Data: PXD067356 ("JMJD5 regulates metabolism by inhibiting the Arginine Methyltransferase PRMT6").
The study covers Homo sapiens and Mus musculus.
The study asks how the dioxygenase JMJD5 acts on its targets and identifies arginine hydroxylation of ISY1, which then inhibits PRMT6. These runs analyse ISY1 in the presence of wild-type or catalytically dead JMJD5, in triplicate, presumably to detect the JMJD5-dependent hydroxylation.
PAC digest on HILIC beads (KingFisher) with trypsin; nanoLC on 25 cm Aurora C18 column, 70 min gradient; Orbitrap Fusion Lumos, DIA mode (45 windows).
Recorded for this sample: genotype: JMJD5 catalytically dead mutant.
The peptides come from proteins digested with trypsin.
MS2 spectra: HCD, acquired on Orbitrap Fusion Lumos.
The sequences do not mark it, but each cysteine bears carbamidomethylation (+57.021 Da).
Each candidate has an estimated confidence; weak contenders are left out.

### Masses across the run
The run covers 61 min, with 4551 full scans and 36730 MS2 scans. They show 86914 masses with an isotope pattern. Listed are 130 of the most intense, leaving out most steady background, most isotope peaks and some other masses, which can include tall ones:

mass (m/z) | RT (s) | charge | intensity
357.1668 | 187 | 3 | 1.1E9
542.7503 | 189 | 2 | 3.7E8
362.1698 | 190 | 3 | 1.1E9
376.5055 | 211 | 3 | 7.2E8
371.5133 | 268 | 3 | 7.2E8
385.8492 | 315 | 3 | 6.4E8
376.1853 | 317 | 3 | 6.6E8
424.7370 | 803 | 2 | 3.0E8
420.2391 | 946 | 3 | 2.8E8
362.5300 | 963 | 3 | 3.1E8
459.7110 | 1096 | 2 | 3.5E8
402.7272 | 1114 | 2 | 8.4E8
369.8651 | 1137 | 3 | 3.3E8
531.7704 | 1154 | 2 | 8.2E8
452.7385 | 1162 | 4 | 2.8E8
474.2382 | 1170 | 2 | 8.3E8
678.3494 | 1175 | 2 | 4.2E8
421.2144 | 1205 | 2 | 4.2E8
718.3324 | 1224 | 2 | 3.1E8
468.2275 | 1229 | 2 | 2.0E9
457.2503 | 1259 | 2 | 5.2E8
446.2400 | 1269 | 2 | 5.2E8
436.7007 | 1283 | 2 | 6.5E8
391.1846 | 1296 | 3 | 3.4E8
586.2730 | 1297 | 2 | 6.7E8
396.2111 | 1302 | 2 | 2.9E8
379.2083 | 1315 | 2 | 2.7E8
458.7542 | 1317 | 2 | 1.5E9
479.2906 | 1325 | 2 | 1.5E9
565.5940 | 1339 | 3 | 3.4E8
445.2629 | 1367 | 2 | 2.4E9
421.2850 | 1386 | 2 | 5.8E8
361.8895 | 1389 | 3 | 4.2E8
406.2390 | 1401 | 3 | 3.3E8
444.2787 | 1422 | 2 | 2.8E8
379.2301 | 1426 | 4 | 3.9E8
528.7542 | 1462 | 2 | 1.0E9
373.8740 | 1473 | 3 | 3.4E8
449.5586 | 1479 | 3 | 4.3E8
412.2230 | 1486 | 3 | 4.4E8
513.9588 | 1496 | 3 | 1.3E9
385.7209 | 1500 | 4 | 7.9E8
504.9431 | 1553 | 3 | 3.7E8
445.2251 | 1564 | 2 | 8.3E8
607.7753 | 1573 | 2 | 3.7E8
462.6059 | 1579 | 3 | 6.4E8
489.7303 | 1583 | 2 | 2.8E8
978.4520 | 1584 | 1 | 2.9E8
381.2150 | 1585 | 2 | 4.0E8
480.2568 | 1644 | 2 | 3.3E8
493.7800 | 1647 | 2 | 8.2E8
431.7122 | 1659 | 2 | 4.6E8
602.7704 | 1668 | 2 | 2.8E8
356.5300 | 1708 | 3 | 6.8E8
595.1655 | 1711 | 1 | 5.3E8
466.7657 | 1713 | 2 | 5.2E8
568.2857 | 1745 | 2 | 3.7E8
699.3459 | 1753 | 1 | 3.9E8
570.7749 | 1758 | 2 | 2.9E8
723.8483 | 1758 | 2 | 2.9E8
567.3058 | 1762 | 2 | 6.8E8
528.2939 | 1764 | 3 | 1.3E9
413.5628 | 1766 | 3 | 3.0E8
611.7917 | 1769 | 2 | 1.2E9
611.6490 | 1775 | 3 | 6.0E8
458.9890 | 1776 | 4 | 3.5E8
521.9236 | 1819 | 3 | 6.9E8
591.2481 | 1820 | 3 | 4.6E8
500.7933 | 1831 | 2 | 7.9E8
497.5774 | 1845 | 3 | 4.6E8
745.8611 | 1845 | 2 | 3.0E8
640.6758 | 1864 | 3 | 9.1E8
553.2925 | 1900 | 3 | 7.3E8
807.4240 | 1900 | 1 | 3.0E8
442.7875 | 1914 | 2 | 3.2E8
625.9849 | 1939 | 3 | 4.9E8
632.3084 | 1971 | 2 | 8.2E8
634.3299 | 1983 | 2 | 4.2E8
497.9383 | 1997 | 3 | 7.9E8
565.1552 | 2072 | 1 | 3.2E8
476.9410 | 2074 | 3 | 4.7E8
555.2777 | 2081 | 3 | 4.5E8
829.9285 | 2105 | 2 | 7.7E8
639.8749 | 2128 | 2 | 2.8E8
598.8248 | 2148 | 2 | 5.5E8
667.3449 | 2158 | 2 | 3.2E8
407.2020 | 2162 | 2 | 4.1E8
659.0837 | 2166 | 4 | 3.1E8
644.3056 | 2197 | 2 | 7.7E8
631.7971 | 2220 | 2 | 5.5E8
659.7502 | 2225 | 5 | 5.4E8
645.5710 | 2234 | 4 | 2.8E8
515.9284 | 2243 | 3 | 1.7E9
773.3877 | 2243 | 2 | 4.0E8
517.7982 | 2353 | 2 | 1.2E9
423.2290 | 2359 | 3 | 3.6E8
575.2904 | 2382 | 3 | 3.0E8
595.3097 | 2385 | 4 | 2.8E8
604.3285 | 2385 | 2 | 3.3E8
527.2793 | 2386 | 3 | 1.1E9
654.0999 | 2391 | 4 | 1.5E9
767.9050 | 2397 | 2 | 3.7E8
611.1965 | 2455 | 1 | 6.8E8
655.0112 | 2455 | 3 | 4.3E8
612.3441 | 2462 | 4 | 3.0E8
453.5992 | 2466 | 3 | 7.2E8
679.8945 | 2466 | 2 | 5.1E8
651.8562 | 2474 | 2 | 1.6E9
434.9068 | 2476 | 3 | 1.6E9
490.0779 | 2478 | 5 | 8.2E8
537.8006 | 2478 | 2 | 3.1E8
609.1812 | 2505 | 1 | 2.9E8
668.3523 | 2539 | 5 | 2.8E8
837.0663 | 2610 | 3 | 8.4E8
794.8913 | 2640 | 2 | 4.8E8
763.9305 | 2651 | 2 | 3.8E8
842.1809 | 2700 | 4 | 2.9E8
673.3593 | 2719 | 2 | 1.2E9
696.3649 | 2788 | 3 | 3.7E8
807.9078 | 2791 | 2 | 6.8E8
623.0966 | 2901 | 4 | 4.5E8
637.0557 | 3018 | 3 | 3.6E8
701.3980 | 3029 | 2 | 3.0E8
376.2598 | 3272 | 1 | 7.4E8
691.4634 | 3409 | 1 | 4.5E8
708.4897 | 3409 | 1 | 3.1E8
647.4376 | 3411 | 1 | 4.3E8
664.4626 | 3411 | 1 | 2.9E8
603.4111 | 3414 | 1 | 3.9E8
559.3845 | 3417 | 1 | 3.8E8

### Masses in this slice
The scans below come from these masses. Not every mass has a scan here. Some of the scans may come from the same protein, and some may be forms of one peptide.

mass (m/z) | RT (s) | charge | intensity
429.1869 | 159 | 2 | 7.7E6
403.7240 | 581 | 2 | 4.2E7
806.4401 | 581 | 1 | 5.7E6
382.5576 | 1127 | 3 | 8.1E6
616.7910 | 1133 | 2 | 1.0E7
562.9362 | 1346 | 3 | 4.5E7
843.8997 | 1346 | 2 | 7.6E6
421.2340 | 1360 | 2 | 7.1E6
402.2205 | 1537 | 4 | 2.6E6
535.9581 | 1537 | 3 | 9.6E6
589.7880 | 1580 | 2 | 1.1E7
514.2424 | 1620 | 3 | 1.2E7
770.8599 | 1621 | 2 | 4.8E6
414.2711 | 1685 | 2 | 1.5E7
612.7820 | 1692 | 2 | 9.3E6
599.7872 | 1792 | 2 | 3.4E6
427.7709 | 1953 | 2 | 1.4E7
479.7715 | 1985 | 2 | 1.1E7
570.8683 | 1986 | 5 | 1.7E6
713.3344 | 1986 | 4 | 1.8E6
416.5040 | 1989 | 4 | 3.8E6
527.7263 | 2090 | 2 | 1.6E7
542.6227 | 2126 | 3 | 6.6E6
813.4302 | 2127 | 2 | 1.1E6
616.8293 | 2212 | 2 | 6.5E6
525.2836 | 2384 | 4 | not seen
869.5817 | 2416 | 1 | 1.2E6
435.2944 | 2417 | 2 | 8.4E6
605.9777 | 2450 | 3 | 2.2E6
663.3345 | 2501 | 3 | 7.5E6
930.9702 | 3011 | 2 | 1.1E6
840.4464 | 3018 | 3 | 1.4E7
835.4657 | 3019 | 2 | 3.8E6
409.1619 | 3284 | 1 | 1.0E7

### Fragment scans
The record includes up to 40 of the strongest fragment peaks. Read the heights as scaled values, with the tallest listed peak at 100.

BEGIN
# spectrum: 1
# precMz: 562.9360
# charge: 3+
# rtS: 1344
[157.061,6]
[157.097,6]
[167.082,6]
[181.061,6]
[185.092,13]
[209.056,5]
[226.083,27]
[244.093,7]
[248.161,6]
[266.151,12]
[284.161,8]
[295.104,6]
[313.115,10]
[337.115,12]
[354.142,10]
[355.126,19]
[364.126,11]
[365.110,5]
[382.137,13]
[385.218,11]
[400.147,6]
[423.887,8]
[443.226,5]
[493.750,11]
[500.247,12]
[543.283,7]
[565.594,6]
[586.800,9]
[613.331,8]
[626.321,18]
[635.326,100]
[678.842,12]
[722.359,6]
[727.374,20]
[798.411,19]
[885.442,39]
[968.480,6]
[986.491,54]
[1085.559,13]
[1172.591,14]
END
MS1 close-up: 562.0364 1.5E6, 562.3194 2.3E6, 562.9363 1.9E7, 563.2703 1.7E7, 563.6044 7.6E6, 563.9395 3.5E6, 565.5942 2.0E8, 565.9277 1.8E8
Ion assignments:
248.161: y2+ +TK
385.218: y3+ +H
500.247: y4+ +D
613.331: y5+ +L
727.374: y6+ +N
798.411: y7+ +A
885.442: y8+ +S
443.226: y8++
986.491: y9+ +T
493.750: y9++
1085.559: y10+ +V
543.283: y10++
1172.591: y11+ +S
586.800: y11++
635.326: y12++ +P
678.842: y13++ +S
722.359: y14++ +S
244.093: b2+ +EN
968.480: y9-H2O+
626.321: y12-H2O++
226.083: b2-H2O+
313.115: b3-H2O+
400.147: b4-H2O+
157.097: internal SP-CO
167.082: internal SP-H2O
185.092: internal SP
266.151: internal PSV-H2O
284.161: internal PSV
354.142: internal DHT
Rank 1: ENSSPSVTSANLDHTK (firm)

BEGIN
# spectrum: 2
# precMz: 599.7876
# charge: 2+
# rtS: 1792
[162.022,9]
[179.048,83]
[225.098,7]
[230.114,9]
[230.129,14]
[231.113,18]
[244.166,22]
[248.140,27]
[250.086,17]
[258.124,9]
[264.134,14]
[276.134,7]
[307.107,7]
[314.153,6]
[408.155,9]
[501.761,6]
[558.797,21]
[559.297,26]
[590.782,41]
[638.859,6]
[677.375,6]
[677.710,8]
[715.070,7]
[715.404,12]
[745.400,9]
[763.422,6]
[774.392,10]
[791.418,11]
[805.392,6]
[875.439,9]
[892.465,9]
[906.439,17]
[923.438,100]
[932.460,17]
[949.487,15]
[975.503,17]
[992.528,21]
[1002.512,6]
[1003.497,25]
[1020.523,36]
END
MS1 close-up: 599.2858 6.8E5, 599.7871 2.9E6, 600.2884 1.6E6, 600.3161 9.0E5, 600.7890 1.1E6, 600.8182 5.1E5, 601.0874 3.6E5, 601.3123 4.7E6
Ion assignments:
179.048: y1+ +C
250.086: y2+ +A
307.107: y3+ +G
408.155: y4+ +T
923.438: y8+
276.134: b2+ +QF
791.418: b6+
892.465: b7+ +T
949.487: b8+ +G
1020.523: b9+ +A
258.124: b2-H2O+
774.392: b6-NH3+
875.439: b7-NH3+
932.460: b8-NH3+
1002.512: b9-H2O+
1003.497: b9-NH3+
501.761: b9-H2O++
248.140: a2+
763.422: a6+
992.528: a9+
590.782: precursor-H2O++
230.114: internal TGA
Rank 1: QFPRYVTGAC (firm)

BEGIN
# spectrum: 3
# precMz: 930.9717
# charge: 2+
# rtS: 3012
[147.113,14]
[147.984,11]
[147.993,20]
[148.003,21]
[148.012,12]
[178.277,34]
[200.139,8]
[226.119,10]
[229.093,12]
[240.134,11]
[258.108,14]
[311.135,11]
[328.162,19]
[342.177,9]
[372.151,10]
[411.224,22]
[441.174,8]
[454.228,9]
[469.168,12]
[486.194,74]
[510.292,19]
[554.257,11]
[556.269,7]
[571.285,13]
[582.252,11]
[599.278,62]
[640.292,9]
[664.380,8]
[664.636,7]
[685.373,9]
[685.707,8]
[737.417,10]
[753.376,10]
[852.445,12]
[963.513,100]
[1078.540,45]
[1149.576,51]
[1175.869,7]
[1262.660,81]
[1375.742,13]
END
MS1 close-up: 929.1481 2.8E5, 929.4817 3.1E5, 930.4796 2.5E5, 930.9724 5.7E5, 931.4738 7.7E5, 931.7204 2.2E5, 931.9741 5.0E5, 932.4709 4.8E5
Ion assignments:
147.113: y1+ +K
411.224: y3+ +TY
510.292: y4+ +V
737.417: y6+ +NI
963.513: y8+ +PE
1078.540: y9+ +D
1149.576: y10+ +A
1262.660: y11+ +L
1375.742: y12+ +I
258.108: b2+ +(carb)-DV
372.151: b3+ +N
486.194: b4+ +N
599.278: b5+ +I
469.168: b4-NH3+
582.252: b5-NH3+
571.285: a5+
229.093: internal NN
328.162: internal VNN
342.177: internal NNI
454.228: internal PENI
Rank 1: (carb)-DVNNILADPENIVTYK (fair)

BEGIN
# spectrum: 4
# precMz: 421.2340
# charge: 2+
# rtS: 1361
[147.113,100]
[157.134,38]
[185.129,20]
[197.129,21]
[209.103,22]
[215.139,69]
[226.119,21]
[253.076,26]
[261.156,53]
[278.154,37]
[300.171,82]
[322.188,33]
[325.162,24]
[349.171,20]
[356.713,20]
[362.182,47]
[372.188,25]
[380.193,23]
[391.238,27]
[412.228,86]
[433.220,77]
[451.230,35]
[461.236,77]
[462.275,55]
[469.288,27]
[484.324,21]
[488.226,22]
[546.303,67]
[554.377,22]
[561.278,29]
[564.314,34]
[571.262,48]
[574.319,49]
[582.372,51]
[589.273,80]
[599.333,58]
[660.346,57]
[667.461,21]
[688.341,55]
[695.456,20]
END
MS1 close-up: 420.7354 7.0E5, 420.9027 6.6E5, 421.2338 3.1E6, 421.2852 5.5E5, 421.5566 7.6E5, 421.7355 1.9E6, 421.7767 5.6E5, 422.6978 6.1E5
Ion assignments:
147.113: y1+ +K
278.154: y2+ +M
391.238: y3+ +L
462.275: y4+ +A
599.333: y5+ +H
300.171: y5++
356.713: y6++ +L
380.193: b3+ +ELH
451.230: b4+ +A
226.119: b4++
564.314: b5+ +L
362.182: b3-H2O+
433.220: b4-H2O+
546.303: b5-H2O+
215.139: a2+
412.228: precursor-H2O++
157.134: internal AL-CO
185.129: internal AL
209.103: internal HA
322.188: internal LHA
Rank 1: ELHALMK (firm)

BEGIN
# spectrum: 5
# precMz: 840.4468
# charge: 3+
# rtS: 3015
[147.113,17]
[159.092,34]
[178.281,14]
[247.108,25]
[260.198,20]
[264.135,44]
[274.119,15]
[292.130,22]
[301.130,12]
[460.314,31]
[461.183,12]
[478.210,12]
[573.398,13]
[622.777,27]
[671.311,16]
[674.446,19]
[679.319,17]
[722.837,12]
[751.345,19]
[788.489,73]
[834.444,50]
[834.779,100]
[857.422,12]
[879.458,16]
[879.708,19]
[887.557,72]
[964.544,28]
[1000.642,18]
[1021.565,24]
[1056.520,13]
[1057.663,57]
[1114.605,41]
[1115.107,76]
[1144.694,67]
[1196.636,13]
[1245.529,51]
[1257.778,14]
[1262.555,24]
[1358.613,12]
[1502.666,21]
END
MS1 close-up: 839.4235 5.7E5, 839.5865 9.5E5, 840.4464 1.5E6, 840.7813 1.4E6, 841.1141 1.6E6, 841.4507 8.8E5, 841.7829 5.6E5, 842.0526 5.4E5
Ion assignments:
147.113: y1+ +K
260.198: y2+ +L
460.314: y4+ +SI
573.398: y5+ +I
674.446: y6+ +T
788.489: y7+ +N
887.557: y8+ +V
1000.642: y9+ +L
1057.663: y10+ +G
1144.694: y11+ +S
1257.778: y12+ +L
964.544: y18++
1021.565: y19++ +N
1114.605: y20++ +W
292.130: b2+ +QY
478.210: b3+ +W
1262.555: b10+
274.119: b2-H2O+
461.183: b3-NH3+
1245.529: b10-NH3+
622.777: b10-H2O++
1358.613: b11-NH3+
679.319: b11-H2O++
722.837: b12-H2O++
1502.666: b13-NH3+
751.345: b13-H2O++
857.422: b15-H2O++
264.135: a2+
834.444: precursor-H2O+++
834.779: precursor-NH3+++
301.130: internal WN
671.311: internal PRNSSE
159.092: immonium W
1115.107: y20++ 13C
Rank 1: QYWNPRNSSELSGLVNTISILK (firm)

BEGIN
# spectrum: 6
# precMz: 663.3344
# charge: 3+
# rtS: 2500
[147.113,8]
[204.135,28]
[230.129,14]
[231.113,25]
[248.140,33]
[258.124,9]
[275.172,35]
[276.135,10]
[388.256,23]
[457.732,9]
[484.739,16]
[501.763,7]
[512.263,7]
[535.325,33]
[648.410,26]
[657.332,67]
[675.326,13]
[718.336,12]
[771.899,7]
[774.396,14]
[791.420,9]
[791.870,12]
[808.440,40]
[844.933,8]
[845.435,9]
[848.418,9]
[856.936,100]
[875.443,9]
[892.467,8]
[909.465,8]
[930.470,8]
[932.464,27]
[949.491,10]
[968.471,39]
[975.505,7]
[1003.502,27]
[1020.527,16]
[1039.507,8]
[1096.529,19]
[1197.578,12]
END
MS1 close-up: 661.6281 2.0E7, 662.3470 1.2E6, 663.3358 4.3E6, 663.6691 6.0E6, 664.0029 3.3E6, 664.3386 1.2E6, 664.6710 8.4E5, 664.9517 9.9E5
Against scan 2, the neutral mass is about 789.42 Da heavier. Recurring here: scan 2's b2+, b6+, b7+, b8+ and b9+. Shifted by that mass: scan 2's y1+ to 968.471 (y8+ here), y2+ to 1039.507 (y9+ here), y3+ to 1096.529 (y10+ here), y4+ to 1197.578 (y11+ here).
Ion assignments:
147.113: y1+ +K
204.135: y2+ +G
275.172: y3+ +A
388.256: y4+ +L
535.325: y5+ +F
648.410: y6+ +L
808.440: y7+ +C
968.471: y8+ +C
484.739: y8++
1039.507: y9+ +A
1096.529: y10+ +G
1197.578: y11+ +T
856.936: y15++
930.470: y16++ +F
276.135: b2+ +QF
791.420: b6+
892.467: b7+ +T
949.491: b8+ +G
1020.527: b9+ +A
258.124: b2-H2O+
512.263: b4-NH3+
675.326: b5-NH3+
774.396: b6-NH3+
875.443: b7-NH3+
932.464: b8-NH3+
1003.502: b9-NH3+
501.763: b9-H2O++
718.336: b12-H2O++
791.870: b13-H2O++
848.418: b14-H2O++
248.140: a2+
657.332: precursor-H2O+++
Rank 1: QFPRYVTGACCLFLAGK (firm)

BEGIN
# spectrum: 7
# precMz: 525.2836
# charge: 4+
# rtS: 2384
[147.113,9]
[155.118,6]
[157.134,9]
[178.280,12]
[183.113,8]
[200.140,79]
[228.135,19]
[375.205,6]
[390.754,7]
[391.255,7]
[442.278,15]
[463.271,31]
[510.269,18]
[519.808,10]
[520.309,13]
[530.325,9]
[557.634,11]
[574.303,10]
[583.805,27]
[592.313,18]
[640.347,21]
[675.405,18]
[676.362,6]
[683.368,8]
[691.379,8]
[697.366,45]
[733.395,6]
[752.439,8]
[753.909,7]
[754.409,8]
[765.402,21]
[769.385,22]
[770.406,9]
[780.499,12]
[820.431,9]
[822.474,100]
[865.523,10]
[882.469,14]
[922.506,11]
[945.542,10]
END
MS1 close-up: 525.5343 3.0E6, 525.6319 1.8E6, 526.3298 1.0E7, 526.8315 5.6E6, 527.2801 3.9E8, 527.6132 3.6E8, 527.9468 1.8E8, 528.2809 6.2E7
Ion assignments:
147.113: y1+ +K
463.271: y4+ +GMK
592.313: y5+ +E
676.362: y17+++
442.278: b4+
769.385: b7+ +PDD
882.469: b8+ +L
510.269: b9++ +H
583.805: b10++ +F
640.347: b11++ +L
697.366: b12++ +N
753.909: b13++ +L
574.303: y5-H2O+
375.205: internal FLN
754.409: b13++ 13C
Rank 1: ARTLPDDLHFLNLEGMKK (firm)

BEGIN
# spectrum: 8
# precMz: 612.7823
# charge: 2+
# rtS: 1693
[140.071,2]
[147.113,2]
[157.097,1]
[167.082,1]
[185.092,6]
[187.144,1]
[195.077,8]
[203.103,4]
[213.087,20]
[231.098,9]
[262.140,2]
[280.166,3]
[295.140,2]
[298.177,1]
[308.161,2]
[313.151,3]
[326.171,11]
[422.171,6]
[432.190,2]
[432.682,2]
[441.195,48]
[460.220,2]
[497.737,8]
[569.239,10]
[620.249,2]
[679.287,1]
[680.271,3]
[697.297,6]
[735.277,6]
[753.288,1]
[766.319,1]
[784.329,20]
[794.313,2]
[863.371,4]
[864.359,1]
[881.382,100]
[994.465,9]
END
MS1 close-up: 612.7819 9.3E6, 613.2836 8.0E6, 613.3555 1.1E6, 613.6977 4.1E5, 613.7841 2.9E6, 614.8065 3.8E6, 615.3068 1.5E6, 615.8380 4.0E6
Ion assignments:
147.113: y1+ +K
262.140: y2+ +D
422.171: y3+ +C
569.239: y4+ +F
697.297: y5+ +Q
784.329: y6+ +S
881.382: y7+ +P
441.195: y7++
994.465: y8+ +L
497.737: y8++
231.098: b2+ +ET
679.287: y5-H2O+
680.271: y5-NH3+
766.319: y6-H2O+
863.371: y7-H2O+
864.359: y7-NH3+
432.190: y7-H2O++
432.682: y7-NH3++
213.087: b2-H2O+
326.171: b3-H2O+
203.103: a2+
157.097: internal PS-CO
167.082: internal PS-H2O
185.092: internal PS
280.166: internal LPS-H2O
295.140: internal PSQ-H2O
298.177: internal LPS
313.151: internal PSQ
460.220: internal PSQF
620.249: internal PSQFC
735.277: internal PSQFCD
Rank 1: ETLPSQFCDK (firm)

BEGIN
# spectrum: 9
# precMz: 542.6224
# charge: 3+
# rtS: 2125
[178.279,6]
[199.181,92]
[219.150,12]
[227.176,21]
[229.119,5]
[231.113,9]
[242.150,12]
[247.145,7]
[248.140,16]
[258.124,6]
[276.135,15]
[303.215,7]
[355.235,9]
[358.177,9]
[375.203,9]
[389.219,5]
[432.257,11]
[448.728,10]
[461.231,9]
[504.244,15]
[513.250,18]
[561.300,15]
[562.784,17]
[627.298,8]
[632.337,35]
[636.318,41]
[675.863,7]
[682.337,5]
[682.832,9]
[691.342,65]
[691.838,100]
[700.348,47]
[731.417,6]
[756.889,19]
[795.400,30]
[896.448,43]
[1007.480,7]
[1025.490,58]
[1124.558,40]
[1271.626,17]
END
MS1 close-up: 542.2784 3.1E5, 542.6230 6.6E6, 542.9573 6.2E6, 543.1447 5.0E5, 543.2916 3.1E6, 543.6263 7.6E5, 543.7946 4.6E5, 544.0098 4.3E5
Ion assignments:
303.215: y2+ +RK
432.257: y3+ +E
561.300: y4+ +E
632.337: y5+ +A
795.400: y6+ +Y
896.448: y7+ +T
448.728: y7++
1025.490: y8+ +E
513.250: y8++
1124.558: y9+ +V
562.784: y9++
1271.626: y10+ +F
636.318: y10++
700.348: y11++ +Q
756.889: y12++ +I
227.176: b2+ +II
355.235: b3+ +Q
1007.480: y8-H2O+
504.244: y8-H2O++
691.342: y11-H2O++
691.838: y11-NH3++
199.181: a2+
219.150: internal FV-CO
229.119: internal VE
242.150: internal IQ
247.145: internal FV
248.140: internal QF-CO
276.135: internal QF
375.203: internal QFV
389.219: internal IQF
Rank 1: IIQFVETYAEERK (firm)

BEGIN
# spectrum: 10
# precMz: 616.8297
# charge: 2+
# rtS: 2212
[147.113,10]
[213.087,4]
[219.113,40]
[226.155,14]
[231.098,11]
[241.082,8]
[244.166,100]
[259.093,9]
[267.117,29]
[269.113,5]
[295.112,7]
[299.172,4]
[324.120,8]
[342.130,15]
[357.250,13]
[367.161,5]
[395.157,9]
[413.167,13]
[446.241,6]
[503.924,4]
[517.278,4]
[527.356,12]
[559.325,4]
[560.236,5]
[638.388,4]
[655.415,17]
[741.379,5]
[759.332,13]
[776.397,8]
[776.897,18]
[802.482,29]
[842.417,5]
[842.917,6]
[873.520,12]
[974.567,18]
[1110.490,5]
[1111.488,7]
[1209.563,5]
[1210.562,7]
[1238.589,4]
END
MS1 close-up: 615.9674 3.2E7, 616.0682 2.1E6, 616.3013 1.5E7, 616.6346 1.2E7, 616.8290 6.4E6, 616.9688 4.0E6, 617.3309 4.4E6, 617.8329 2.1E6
Ion assignments:
147.113: y1+ +K
244.166: y2+ +P
357.250: y3+ +I
527.356: y5+ +AV
655.415: y6+ +Q
802.482: y7+ +F
873.520: y8+ +A
974.567: y9+ +T
259.093: b2+ +EE
226.155: y2-H2O+
638.388: y6-NH3+
241.082: b2-H2O+
342.130: b3-H2O+
413.167: b4-H2O+
560.236: b5-H2O+
759.332: b7-H2O+
231.098: a2+
219.113: internal AF
299.172: internal QAV
446.241: internal FQAV
Rank 1: EETAFQAVIPK (firm)

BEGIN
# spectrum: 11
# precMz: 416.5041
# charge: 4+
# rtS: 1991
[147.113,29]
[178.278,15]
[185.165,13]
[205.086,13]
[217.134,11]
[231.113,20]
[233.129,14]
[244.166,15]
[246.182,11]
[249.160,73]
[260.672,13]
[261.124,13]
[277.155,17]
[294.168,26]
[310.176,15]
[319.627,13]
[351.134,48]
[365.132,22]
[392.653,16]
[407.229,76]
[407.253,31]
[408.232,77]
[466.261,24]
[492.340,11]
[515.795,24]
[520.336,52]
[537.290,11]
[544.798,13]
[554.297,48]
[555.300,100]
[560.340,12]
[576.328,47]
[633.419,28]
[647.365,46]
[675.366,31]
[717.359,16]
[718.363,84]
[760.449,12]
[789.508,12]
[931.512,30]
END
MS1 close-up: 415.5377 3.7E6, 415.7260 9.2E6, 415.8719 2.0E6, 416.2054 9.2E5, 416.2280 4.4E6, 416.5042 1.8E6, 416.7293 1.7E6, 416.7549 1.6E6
Ion assignments:
147.113: y1+ +K
576.328: y4+ +CLR
647.365: y5+ +A
760.449: y6+ +L
931.512: y8+ +GN
466.261: y8++
515.795: y9++ +V
294.168: b2+ +RH
407.253: b3+ +L
520.336: b4+ +L
260.672: b4++
633.419: b5+ +I
789.508: b7+ +VG
492.340: a4+
Rank 1: RHLLIVGNLACLRK (firm)

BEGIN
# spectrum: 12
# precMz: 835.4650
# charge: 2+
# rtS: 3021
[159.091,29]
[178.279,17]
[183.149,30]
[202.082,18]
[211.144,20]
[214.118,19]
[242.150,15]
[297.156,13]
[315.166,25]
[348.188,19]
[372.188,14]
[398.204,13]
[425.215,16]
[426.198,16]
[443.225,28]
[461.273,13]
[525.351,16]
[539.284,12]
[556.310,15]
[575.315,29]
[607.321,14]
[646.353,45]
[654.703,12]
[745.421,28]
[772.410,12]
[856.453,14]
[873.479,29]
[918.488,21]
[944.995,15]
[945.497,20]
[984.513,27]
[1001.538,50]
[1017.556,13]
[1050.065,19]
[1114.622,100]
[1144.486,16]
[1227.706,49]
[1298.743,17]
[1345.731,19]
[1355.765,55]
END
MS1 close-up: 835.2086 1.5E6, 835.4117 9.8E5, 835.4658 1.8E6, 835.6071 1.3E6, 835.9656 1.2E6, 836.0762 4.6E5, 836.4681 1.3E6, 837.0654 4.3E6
Ion assignments:
348.188: y3+ +NSK
461.273: y4+ +L
575.315: y5+ +N
646.353: y6+ +A
745.421: y7+ +V
873.479: y8+ +Q
1001.538: y9+ +Q
1114.622: y10+ +L
1227.706: y11+ +I
1298.743: y12+ +A
1355.765: y13+ +G
202.082: b2+ +NS
315.166: b3+ +L
372.188: b4+ +G
443.225: b5+ +A
556.310: b6+ +I
856.453: y8-NH3+
984.513: y9-NH3+
297.156: b3-H2O+
425.215: b5-H2O+
426.198: b5-NH3+
539.284: b6-NH3+
242.150: internal LQ
Rank 1: NSLGAILQQVANLNSK (firm)

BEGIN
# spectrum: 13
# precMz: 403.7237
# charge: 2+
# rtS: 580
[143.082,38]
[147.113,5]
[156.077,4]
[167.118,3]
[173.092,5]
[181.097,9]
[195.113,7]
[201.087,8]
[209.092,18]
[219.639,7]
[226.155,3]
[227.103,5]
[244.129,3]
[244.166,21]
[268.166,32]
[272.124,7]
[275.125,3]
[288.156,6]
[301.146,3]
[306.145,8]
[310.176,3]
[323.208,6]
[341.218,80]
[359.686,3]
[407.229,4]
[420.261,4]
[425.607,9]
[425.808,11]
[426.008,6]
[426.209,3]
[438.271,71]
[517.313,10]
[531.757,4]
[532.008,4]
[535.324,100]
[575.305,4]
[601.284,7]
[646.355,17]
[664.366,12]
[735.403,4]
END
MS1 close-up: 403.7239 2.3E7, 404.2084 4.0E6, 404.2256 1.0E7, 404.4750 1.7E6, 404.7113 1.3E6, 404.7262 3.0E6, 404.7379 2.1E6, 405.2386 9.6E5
Ion assignments:
147.113: y1+ +K
244.166: y2+ +P
341.218: y3+ +P
438.271: y4+ +P
219.639: y4++
535.324: y5+ +P
268.166: y5++
664.366: y6+ +E
735.403: y7+ +A
143.082: b2+ +AA
272.124: b3+ +E
226.155: y2-H2O+
323.208: y3-H2O+
420.261: y4-H2O+
646.355: y6-H2O+
244.129: a3+
167.118: internal PP-CO
173.092: internal AE-CO
195.113: internal PP
201.087: internal AE
209.092: internal EP-H2O
227.103: internal EP
Rank 1: AAEPPPPK (firm)

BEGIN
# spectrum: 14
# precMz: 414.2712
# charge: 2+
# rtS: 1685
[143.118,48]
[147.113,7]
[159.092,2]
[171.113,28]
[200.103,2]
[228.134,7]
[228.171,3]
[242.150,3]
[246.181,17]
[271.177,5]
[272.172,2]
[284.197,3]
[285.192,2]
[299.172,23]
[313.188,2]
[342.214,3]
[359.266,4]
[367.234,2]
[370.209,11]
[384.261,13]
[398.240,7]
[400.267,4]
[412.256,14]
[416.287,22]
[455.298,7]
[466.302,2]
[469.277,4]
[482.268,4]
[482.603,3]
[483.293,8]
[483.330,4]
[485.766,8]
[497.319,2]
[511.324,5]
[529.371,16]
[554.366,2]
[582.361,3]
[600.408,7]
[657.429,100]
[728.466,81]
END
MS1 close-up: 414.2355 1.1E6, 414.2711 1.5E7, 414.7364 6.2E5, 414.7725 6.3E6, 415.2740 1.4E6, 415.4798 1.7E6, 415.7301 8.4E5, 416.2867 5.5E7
Ion assignments:
147.113: y1+ +K
246.181: y2+ +V
359.266: y3+ +I
416.287: y4+ +G
529.371: y5+ +I
600.408: y6+ +A
657.429: y7+ +G
728.466: y8+ +A
171.113: b2+ +VA
228.134: b3+ +G
299.172: b4+ +A
412.256: b5+ +I
469.277: b6+ +G
582.361: b7+ +I
228.171: y2-H2O+
143.118: a2+
271.177: a4+
384.261: a5+
554.366: a7+
200.103: internal AGA
242.150: internal GAI
284.197: internal IGI
313.188: internal AGAI
Rank 1: VAGAIGIVK (firm)

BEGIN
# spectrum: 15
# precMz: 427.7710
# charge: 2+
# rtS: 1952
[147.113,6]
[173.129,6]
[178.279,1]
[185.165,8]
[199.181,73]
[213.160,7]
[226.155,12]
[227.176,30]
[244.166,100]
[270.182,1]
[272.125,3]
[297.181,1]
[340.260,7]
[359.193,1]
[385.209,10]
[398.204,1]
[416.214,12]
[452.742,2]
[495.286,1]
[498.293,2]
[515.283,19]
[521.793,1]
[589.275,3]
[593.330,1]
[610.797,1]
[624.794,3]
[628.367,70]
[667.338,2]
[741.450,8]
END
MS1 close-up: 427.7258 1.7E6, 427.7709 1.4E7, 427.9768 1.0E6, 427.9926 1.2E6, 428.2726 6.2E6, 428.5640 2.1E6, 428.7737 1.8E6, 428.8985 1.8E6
Ion assignments:
147.113: y1+ +K
244.166: y2+ +P
359.193: y3+ +D
416.214: y4+ +G
515.283: y5+ +V
628.367: y6+ +L
741.450: y7+ +I
227.176: b2+ +LI
340.260: b3+ +L
226.155: y2-H2O+
398.204: y4-H2O+
199.181: a2+
185.165: internal LV-CO
213.160: internal LV
270.182: internal LVG
272.125: internal VGD
385.209: internal LVGD
Rank 1: LILVGDPK (firm)

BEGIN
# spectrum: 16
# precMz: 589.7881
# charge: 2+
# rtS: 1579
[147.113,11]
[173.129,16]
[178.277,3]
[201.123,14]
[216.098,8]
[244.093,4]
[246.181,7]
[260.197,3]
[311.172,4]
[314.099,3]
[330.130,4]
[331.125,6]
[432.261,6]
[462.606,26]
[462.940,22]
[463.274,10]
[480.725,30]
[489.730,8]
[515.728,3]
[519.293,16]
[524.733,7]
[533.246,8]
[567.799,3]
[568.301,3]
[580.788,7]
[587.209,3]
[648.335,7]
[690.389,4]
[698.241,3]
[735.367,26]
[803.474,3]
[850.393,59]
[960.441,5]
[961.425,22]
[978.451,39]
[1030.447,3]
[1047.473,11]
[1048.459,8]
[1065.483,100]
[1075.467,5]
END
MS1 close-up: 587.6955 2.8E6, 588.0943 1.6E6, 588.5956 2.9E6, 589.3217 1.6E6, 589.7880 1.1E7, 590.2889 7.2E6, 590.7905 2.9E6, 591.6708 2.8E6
Ion assignments:
147.113: y1+ +K
246.181: y2+ +V
432.261: y3+ +W
519.293: y4+ +S
648.335: y5+ +E
735.367: y6+ +S
850.393: y7+ +D
978.451: y8+ +Q
489.730: y8++
1065.483: y9+ +S
533.246: y9++
201.123: b2+ +IS
960.441: y8-H2O+
961.425: y8-NH3+
480.725: y8-H2O++
1047.473: y9-H2O+
1048.459: y9-NH3+
524.733: y9-NH3++
311.172: b3-H2O+
173.129: a2+
580.788: precursor-H2O++
216.098: internal SQ
244.093: internal QD
331.125: internal SQD
Rank 1: ISQDSESWVK (firm)

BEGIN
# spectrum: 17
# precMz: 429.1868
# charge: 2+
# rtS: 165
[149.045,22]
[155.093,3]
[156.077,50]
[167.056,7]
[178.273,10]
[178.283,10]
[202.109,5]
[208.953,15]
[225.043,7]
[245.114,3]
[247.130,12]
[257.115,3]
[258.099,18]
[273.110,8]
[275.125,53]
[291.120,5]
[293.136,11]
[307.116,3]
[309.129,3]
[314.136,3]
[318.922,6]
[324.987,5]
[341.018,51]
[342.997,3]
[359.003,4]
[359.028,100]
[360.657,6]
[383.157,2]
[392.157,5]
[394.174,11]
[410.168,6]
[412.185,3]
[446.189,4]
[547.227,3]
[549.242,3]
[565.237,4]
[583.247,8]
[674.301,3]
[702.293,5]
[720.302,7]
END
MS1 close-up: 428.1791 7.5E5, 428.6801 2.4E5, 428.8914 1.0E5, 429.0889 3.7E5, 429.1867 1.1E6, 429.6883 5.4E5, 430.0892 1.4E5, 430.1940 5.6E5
Ion assignments: no assignments
Rank 1: no reliable match

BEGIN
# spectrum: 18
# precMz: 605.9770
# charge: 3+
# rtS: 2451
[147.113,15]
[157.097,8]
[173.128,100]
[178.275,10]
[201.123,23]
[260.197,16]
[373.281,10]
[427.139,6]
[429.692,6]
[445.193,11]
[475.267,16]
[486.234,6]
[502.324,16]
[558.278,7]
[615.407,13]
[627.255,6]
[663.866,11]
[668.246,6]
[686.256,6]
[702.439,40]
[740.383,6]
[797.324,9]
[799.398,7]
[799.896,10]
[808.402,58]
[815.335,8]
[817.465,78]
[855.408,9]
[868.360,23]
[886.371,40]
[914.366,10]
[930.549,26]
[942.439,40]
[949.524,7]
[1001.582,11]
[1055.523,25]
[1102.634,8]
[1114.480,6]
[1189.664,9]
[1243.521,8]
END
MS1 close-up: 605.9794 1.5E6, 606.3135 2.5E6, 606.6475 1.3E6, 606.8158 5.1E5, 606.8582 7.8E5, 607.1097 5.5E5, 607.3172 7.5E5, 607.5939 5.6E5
Ion assignments:
147.113: y1+ +K
260.197: y2+ +L
373.281: y3+ +I
502.324: y4+ +E
615.407: y5+ +L
702.439: y6+ +S
817.465: y7+ +D
930.549: y8+ +L
1001.582: y9+ +A
1102.634: y10+ +T
1189.664: y11+ +S
663.866: y12++ +H
808.402: y14++ +CE
201.123: b2+ +SL
627.255: b5+ +CEH
815.335: b7+ +ST
886.371: b8+ +A
1114.480: b10+ +LD
799.398: y14-H2O++
799.896: y14-NH3++
797.324: b7-H2O+
868.360: b8-H2O+
173.128: a2+
427.139: internal CEH
445.193: internal DSLE
Rank 1: SLCEHSTALDSLEILK (firm)

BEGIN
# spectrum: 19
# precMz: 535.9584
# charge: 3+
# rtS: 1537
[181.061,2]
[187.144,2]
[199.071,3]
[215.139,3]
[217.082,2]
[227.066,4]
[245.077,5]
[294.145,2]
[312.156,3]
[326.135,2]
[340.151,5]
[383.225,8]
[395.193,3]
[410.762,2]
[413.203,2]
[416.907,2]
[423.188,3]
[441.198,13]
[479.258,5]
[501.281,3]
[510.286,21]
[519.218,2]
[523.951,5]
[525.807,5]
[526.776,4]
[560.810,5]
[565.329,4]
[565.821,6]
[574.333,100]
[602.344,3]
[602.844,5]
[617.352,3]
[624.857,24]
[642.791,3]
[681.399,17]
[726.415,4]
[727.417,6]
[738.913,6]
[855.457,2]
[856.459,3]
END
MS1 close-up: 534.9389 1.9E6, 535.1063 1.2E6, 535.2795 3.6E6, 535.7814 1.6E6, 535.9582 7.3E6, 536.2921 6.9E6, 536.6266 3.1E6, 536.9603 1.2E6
Ion assignments:
410.762: y6++
525.807: y8++ +TE
574.333: y9++ +P
624.857: y10++ +T
416.907: y10+++
681.399: y11++ +L
738.913: y12++ +D
245.077: b2+ +ED
565.329: y9-H2O++
565.821: y9-NH3++
227.066: b2-H2O+
340.151: b3-H2O+
441.198: b4-H2O+
217.082: a2+
187.144: internal LT-CO
215.139: internal LT
Rank 1: EDLTPTERVYVRK (firm)

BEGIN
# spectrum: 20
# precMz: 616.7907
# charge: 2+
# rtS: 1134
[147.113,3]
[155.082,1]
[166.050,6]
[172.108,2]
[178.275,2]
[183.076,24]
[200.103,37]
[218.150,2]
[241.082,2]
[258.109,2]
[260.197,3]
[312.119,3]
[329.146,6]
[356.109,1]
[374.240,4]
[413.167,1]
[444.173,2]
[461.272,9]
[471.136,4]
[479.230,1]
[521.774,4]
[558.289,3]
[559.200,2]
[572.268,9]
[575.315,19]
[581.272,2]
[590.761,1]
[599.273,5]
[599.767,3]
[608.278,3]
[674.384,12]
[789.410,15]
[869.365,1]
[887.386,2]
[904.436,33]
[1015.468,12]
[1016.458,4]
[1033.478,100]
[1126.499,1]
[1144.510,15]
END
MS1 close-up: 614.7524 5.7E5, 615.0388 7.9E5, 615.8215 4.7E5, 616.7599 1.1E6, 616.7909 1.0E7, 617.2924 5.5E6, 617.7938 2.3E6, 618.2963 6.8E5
Ion assignments:
147.113: y1+ +K
260.197: y2+ +L
374.240: y3+ +N
461.272: y4+ +S
575.315: y5+ +N
674.384: y6+ +V
789.410: y7+ +D
904.436: y8+ +D
1033.478: y9+ +E
581.272: y10++ +Q
200.103: b2+ +AQ
329.146: b3+ +E
444.173: b4+ +D
559.200: b5+ +D
558.289: y5-NH3+
1015.468: y9-H2O+
1016.458: y9-NH3+
1144.510: y10-NH3+
572.268: y10-H2O++
183.076: b2-NH3+
312.119: b3-NH3+
172.108: a2+
608.278: precursor-NH3++
258.109: internal QE
Rank 1: AQEDDVNSNLK (firm)

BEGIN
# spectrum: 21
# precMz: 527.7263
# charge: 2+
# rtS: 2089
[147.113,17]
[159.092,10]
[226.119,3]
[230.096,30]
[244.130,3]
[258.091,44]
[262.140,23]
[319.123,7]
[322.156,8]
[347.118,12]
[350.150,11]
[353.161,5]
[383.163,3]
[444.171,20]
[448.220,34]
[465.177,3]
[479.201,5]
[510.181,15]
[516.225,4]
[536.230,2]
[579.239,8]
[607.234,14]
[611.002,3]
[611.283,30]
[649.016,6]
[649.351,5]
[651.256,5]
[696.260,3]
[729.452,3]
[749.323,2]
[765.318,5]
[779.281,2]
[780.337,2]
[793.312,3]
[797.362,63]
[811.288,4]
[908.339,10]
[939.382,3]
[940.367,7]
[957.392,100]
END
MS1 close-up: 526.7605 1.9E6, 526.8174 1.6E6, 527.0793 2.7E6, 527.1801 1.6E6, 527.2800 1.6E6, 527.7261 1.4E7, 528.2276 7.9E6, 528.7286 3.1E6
Ion assignments:
147.113: y1+ +K
262.140: y2+ +D
448.220: y3+ +W
611.283: y4+ +Y
797.362: y5+ +W
957.392: y6+ +C
479.201: y6++
258.091: b2+ +PC
444.171: b3+ +W
607.234: b4+ +Y
793.312: b5+ +W
908.339: b6+ +D
244.130: y2-H2O+
780.337: y5-NH3+
939.382: y6-H2O+
940.367: y6-NH3+
230.096: a2+
579.239: a4+
765.318: a5+
319.123: internal CW-CO
322.156: internal WY-CO
347.118: internal CW
350.150: internal WY
465.177: internal YWD
510.181: internal CWY
536.230: internal WYW
651.256: internal WYWD
696.260: internal CWYW
159.092: immonium W
Rank 1: PCWYWDK (firm)

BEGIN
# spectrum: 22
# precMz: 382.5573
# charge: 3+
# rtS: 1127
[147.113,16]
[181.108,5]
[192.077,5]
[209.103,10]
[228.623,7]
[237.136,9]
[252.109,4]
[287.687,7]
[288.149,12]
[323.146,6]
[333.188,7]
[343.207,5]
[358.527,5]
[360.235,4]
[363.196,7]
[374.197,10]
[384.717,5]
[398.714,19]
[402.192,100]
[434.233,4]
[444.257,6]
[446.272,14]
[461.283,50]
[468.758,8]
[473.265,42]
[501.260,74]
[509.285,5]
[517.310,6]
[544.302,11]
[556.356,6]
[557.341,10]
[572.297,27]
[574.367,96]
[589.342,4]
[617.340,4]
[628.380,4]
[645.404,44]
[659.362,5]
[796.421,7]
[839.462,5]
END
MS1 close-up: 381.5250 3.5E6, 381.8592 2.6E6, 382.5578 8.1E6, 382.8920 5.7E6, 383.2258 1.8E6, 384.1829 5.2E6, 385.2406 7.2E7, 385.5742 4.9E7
Ion assignments:
147.113: y1+ +K
360.235: y3+ +RG
461.283: y4+ +T
574.367: y5+ +L
287.687: y5++
645.404: y6+ +A
288.149: b2+ +RM
402.192: b3+ +N
501.260: b4+ +V
572.297: b5+ +A
343.207: y3-NH3+
444.257: y4-NH3+
556.356: y5-H2O+
557.341: y5-NH3+
628.380: y6-NH3+
384.717: b7-H2O++
374.197: a3+
473.265: a4+
544.302: a5+
Rank 1: RMNVALTRGK (firm)

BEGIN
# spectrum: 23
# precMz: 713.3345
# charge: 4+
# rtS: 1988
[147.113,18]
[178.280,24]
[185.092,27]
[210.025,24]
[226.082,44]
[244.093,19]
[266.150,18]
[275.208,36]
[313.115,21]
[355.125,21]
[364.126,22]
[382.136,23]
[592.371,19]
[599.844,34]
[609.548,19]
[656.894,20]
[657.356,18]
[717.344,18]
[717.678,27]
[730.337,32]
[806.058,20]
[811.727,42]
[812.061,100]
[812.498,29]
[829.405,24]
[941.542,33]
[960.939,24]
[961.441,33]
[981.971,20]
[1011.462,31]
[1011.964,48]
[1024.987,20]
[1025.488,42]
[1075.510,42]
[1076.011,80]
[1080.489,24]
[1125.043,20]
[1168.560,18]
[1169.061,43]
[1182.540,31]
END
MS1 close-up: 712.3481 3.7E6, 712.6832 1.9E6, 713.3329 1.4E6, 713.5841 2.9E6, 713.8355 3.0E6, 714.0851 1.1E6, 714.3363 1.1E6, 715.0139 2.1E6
Against scan 1, the neutral mass is about 1163.52 Da heavier. Shared peaks include that scan's b2+. Shifted by that mass, divided by the ion's charge: scan 1's y8++ to 1024.987 (y16++ here), y9++ to 1075.510 (y17++ here), y10++ to 1125.043 (y18++ here), y11++ to 1168.560 (y19++ here).
Ion assignments:
147.113: y1+ +K
275.208: y2+ +K
1182.540: y8+
1024.987: y16++
1075.510: y17++ +T
717.344: y17+++
1125.043: y18++ +V
1168.560: y19++ +S
811.727: y20+++ +P
244.093: b2+ +EN
226.082: b2-H2O+
313.115: b3-H2O+
717.678: y17+++ 13C
812.061: y20+++ 13C
1025.488: y16++ 13C
1076.011: y17++ 13C
1169.061: y19++ 13C
Rank 1: ENSSPSVTSANLDHTKPCWYWDKK (good)

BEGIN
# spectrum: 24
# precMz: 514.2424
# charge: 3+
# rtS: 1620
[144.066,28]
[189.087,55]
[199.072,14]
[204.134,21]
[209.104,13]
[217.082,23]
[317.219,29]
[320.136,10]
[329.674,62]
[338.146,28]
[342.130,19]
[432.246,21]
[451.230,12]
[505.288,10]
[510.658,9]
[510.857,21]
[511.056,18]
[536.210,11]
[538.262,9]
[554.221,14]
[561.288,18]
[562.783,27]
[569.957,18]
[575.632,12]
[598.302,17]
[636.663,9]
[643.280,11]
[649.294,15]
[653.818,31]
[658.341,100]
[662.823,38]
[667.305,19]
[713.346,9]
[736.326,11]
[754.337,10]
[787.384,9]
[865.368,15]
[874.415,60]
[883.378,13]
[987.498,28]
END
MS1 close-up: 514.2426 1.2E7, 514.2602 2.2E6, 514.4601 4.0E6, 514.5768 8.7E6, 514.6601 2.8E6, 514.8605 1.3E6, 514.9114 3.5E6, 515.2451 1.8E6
Ion assignments:
204.134: y2+ +GK
317.219: y3+ +L
432.246: y4+ +D
561.288: y5+ +E
658.341: y6+ +P
329.674: y6++
787.384: y7+ +E
874.415: y8+ +S
987.498: y9+ +I
562.783: y10++ +H
598.302: y11++ +A
662.823: y12++ +E
713.346: y13++ +T
217.082: b2+ +DT
554.221: b5+ +EAH
667.305: b6+ +I
754.337: b7+ +S
883.378: b8+ +E
653.818: y12-H2O++
199.072: b2-H2O+
536.210: b5-H2O+
649.294: b6-H2O+
736.326: b7-H2O+
865.368: b8-H2O+
189.087: a2+
209.104: internal AH
320.136: internal EAH-H2O
338.146: internal EAH
342.130: internal PED
451.230: internal EAHI
Rank 1: DTEAHISEPEDLGK (firm)

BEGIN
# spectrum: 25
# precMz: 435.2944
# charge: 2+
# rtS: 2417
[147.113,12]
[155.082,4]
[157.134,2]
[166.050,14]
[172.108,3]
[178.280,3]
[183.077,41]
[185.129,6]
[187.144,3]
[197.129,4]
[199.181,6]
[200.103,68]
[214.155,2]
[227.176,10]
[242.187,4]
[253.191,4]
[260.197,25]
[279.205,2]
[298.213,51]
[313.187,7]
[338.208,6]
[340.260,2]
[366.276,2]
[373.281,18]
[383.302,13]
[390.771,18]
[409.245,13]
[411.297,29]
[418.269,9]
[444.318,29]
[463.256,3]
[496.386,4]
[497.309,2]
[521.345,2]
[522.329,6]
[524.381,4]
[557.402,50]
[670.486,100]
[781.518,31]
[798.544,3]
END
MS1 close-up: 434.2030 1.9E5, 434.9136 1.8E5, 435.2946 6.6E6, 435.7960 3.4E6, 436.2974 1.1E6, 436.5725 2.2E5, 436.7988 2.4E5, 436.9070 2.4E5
Ion assignments:
147.113: y1+ +K
260.197: y2+ +L
373.281: y3+ +L
444.318: y4+ +A
557.402: y5+ +L
279.205: y5++
670.486: y6+ +I
798.544: y7+ +Q
200.103: b2+ +AQ
313.187: b3+ +I
497.309: b5+ +LA
242.187: y2-H2O+
781.518: y7-NH3+
183.077: b2-NH3+
409.245: b4-NH3+
172.108: a2+
157.134: internal LA-CO
185.129: internal LA
199.181: internal IL-CO
227.176: internal IL
298.213: internal ILA
411.297: internal ILAL
Rank 1: AQILALLK (firm)

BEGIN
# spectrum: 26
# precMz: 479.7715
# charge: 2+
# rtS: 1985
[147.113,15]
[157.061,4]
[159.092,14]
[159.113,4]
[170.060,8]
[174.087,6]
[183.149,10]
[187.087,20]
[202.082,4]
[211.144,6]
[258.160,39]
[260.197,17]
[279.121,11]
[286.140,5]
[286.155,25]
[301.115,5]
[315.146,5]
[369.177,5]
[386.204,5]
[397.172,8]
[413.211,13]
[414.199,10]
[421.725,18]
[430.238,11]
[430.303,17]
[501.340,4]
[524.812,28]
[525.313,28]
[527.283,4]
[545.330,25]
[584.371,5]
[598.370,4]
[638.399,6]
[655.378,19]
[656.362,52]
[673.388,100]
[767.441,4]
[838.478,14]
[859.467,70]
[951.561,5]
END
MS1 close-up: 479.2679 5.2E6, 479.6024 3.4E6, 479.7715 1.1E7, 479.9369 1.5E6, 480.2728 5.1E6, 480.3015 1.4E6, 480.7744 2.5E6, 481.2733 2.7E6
Ion assignments:
147.113: y1+ +K
260.197: y2+ +L
430.303: y4+ +GI
545.330: y5+ +D
673.388: y6+ +Q
859.467: y7+ +W
430.238: y7++
286.155: b2+ +VW
655.378: y6-H2O+
656.362: y6-NH3+
421.725: y7-NH3++
258.160: a2+
286.140: internal DGI
301.115: internal QDG
315.146: internal WQ
414.199: internal QDGI
159.092: immonium W
Rank 1: VWQDGILK (firm)

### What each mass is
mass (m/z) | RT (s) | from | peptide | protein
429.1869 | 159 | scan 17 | unassigned | -
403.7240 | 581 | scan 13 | AAEPPPPK | CCNK
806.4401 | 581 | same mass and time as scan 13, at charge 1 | AAEPPPPK | CCNK
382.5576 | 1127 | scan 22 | RMNVALTRGK | ZGRF1
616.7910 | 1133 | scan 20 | AQEDDVNSNLK | ZGRF1
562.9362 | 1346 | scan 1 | ENSSPSVTSANLDHTK | CCNK
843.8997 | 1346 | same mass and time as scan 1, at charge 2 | ENSSPSVTSANLDHTK | CCNK
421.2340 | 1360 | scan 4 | ELHALMK | ZGRF1
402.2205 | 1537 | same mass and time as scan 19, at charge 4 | EDLTPTERVYVRK | ZGRF1
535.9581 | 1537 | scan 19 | EDLTPTERVYVRK | ZGRF1
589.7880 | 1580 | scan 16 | ISQDSESWVK | ZGRF1
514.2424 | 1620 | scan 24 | DTEAHISEPEDLGK | ZGRF1
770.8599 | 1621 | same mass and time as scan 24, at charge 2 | DTEAHISEPEDLGK | ZGRF1
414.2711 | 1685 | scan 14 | VAGAIGIVK | ZGRF1
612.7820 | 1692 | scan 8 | ETLPSQFCDK | ZGRF1
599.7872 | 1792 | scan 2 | QFPRYVTGAC | CCNK
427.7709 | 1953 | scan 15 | LILVGDPK | ZGRF1 (or a close relative)
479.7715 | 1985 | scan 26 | VWQDGILK | ZGRF1
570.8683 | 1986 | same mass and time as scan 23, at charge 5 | ENSSPSVTSANLDHTKPCWYWDKK | CCNK
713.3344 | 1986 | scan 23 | ENSSPSVTSANLDHTKPCWYWDKK | CCNK
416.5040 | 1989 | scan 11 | RHLLIVGNLACLRK | ZGRF1
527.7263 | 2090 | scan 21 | PCWYWDK | CCNK
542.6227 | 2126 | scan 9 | IIQFVETYAEERK | ZGRF1
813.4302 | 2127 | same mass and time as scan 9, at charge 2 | IIQFVETYAEERK | ZGRF1
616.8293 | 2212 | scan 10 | EETAFQAVIPK | ZGRF1
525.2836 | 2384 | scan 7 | ARTLPDDLHFLNLEGMKK | ZGRF1
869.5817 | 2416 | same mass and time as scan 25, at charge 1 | AQILALLK | ZGRF1
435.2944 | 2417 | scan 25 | AQILALLK | ZGRF1
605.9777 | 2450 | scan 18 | SLCEHSTALDSLEILK | ZGRF1
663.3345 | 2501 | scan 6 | QFPRYVTGACCLFLAGK | CCNK
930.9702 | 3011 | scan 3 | (carb)-DVNNILADPENIVTYK (uncertain) | ZGRF1, if the peptide is right
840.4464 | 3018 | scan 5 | QYWNPRNSSELSGLVNTISILK | ZGRF1
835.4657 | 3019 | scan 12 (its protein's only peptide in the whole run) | NSLGAILQQVANLNSK | ELL2 (rests on one peptide)
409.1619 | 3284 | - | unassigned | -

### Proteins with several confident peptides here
- Scans 1, 2, 6, 13, 21 and 23: 6 peptides of Cyclin-K (CCNK, O75909). These scans cover residues 6-29, 89-105 and 347-354 of its 580 residues.
- Scans 4, 5, 7, 8, 9, 10, 11, 14, 15, 16, 18, 19, 20, 22, 24, 25 and 26: 17 peptides of 5'-3' DNA helicase ZGRF1 (ZGRF1, Q86YA3). These scans cover residues 20-27, 75-83, 253-260, 354-364, 371-383, 552-561, 607-616, 777-790, 809-846, 914-924, 1029-1046, 1747-1766, 1831-1838 and 2022-2045 of its 2104 residues. 1 of the peptides could also come from a close relative. Scan 3 may belong here too.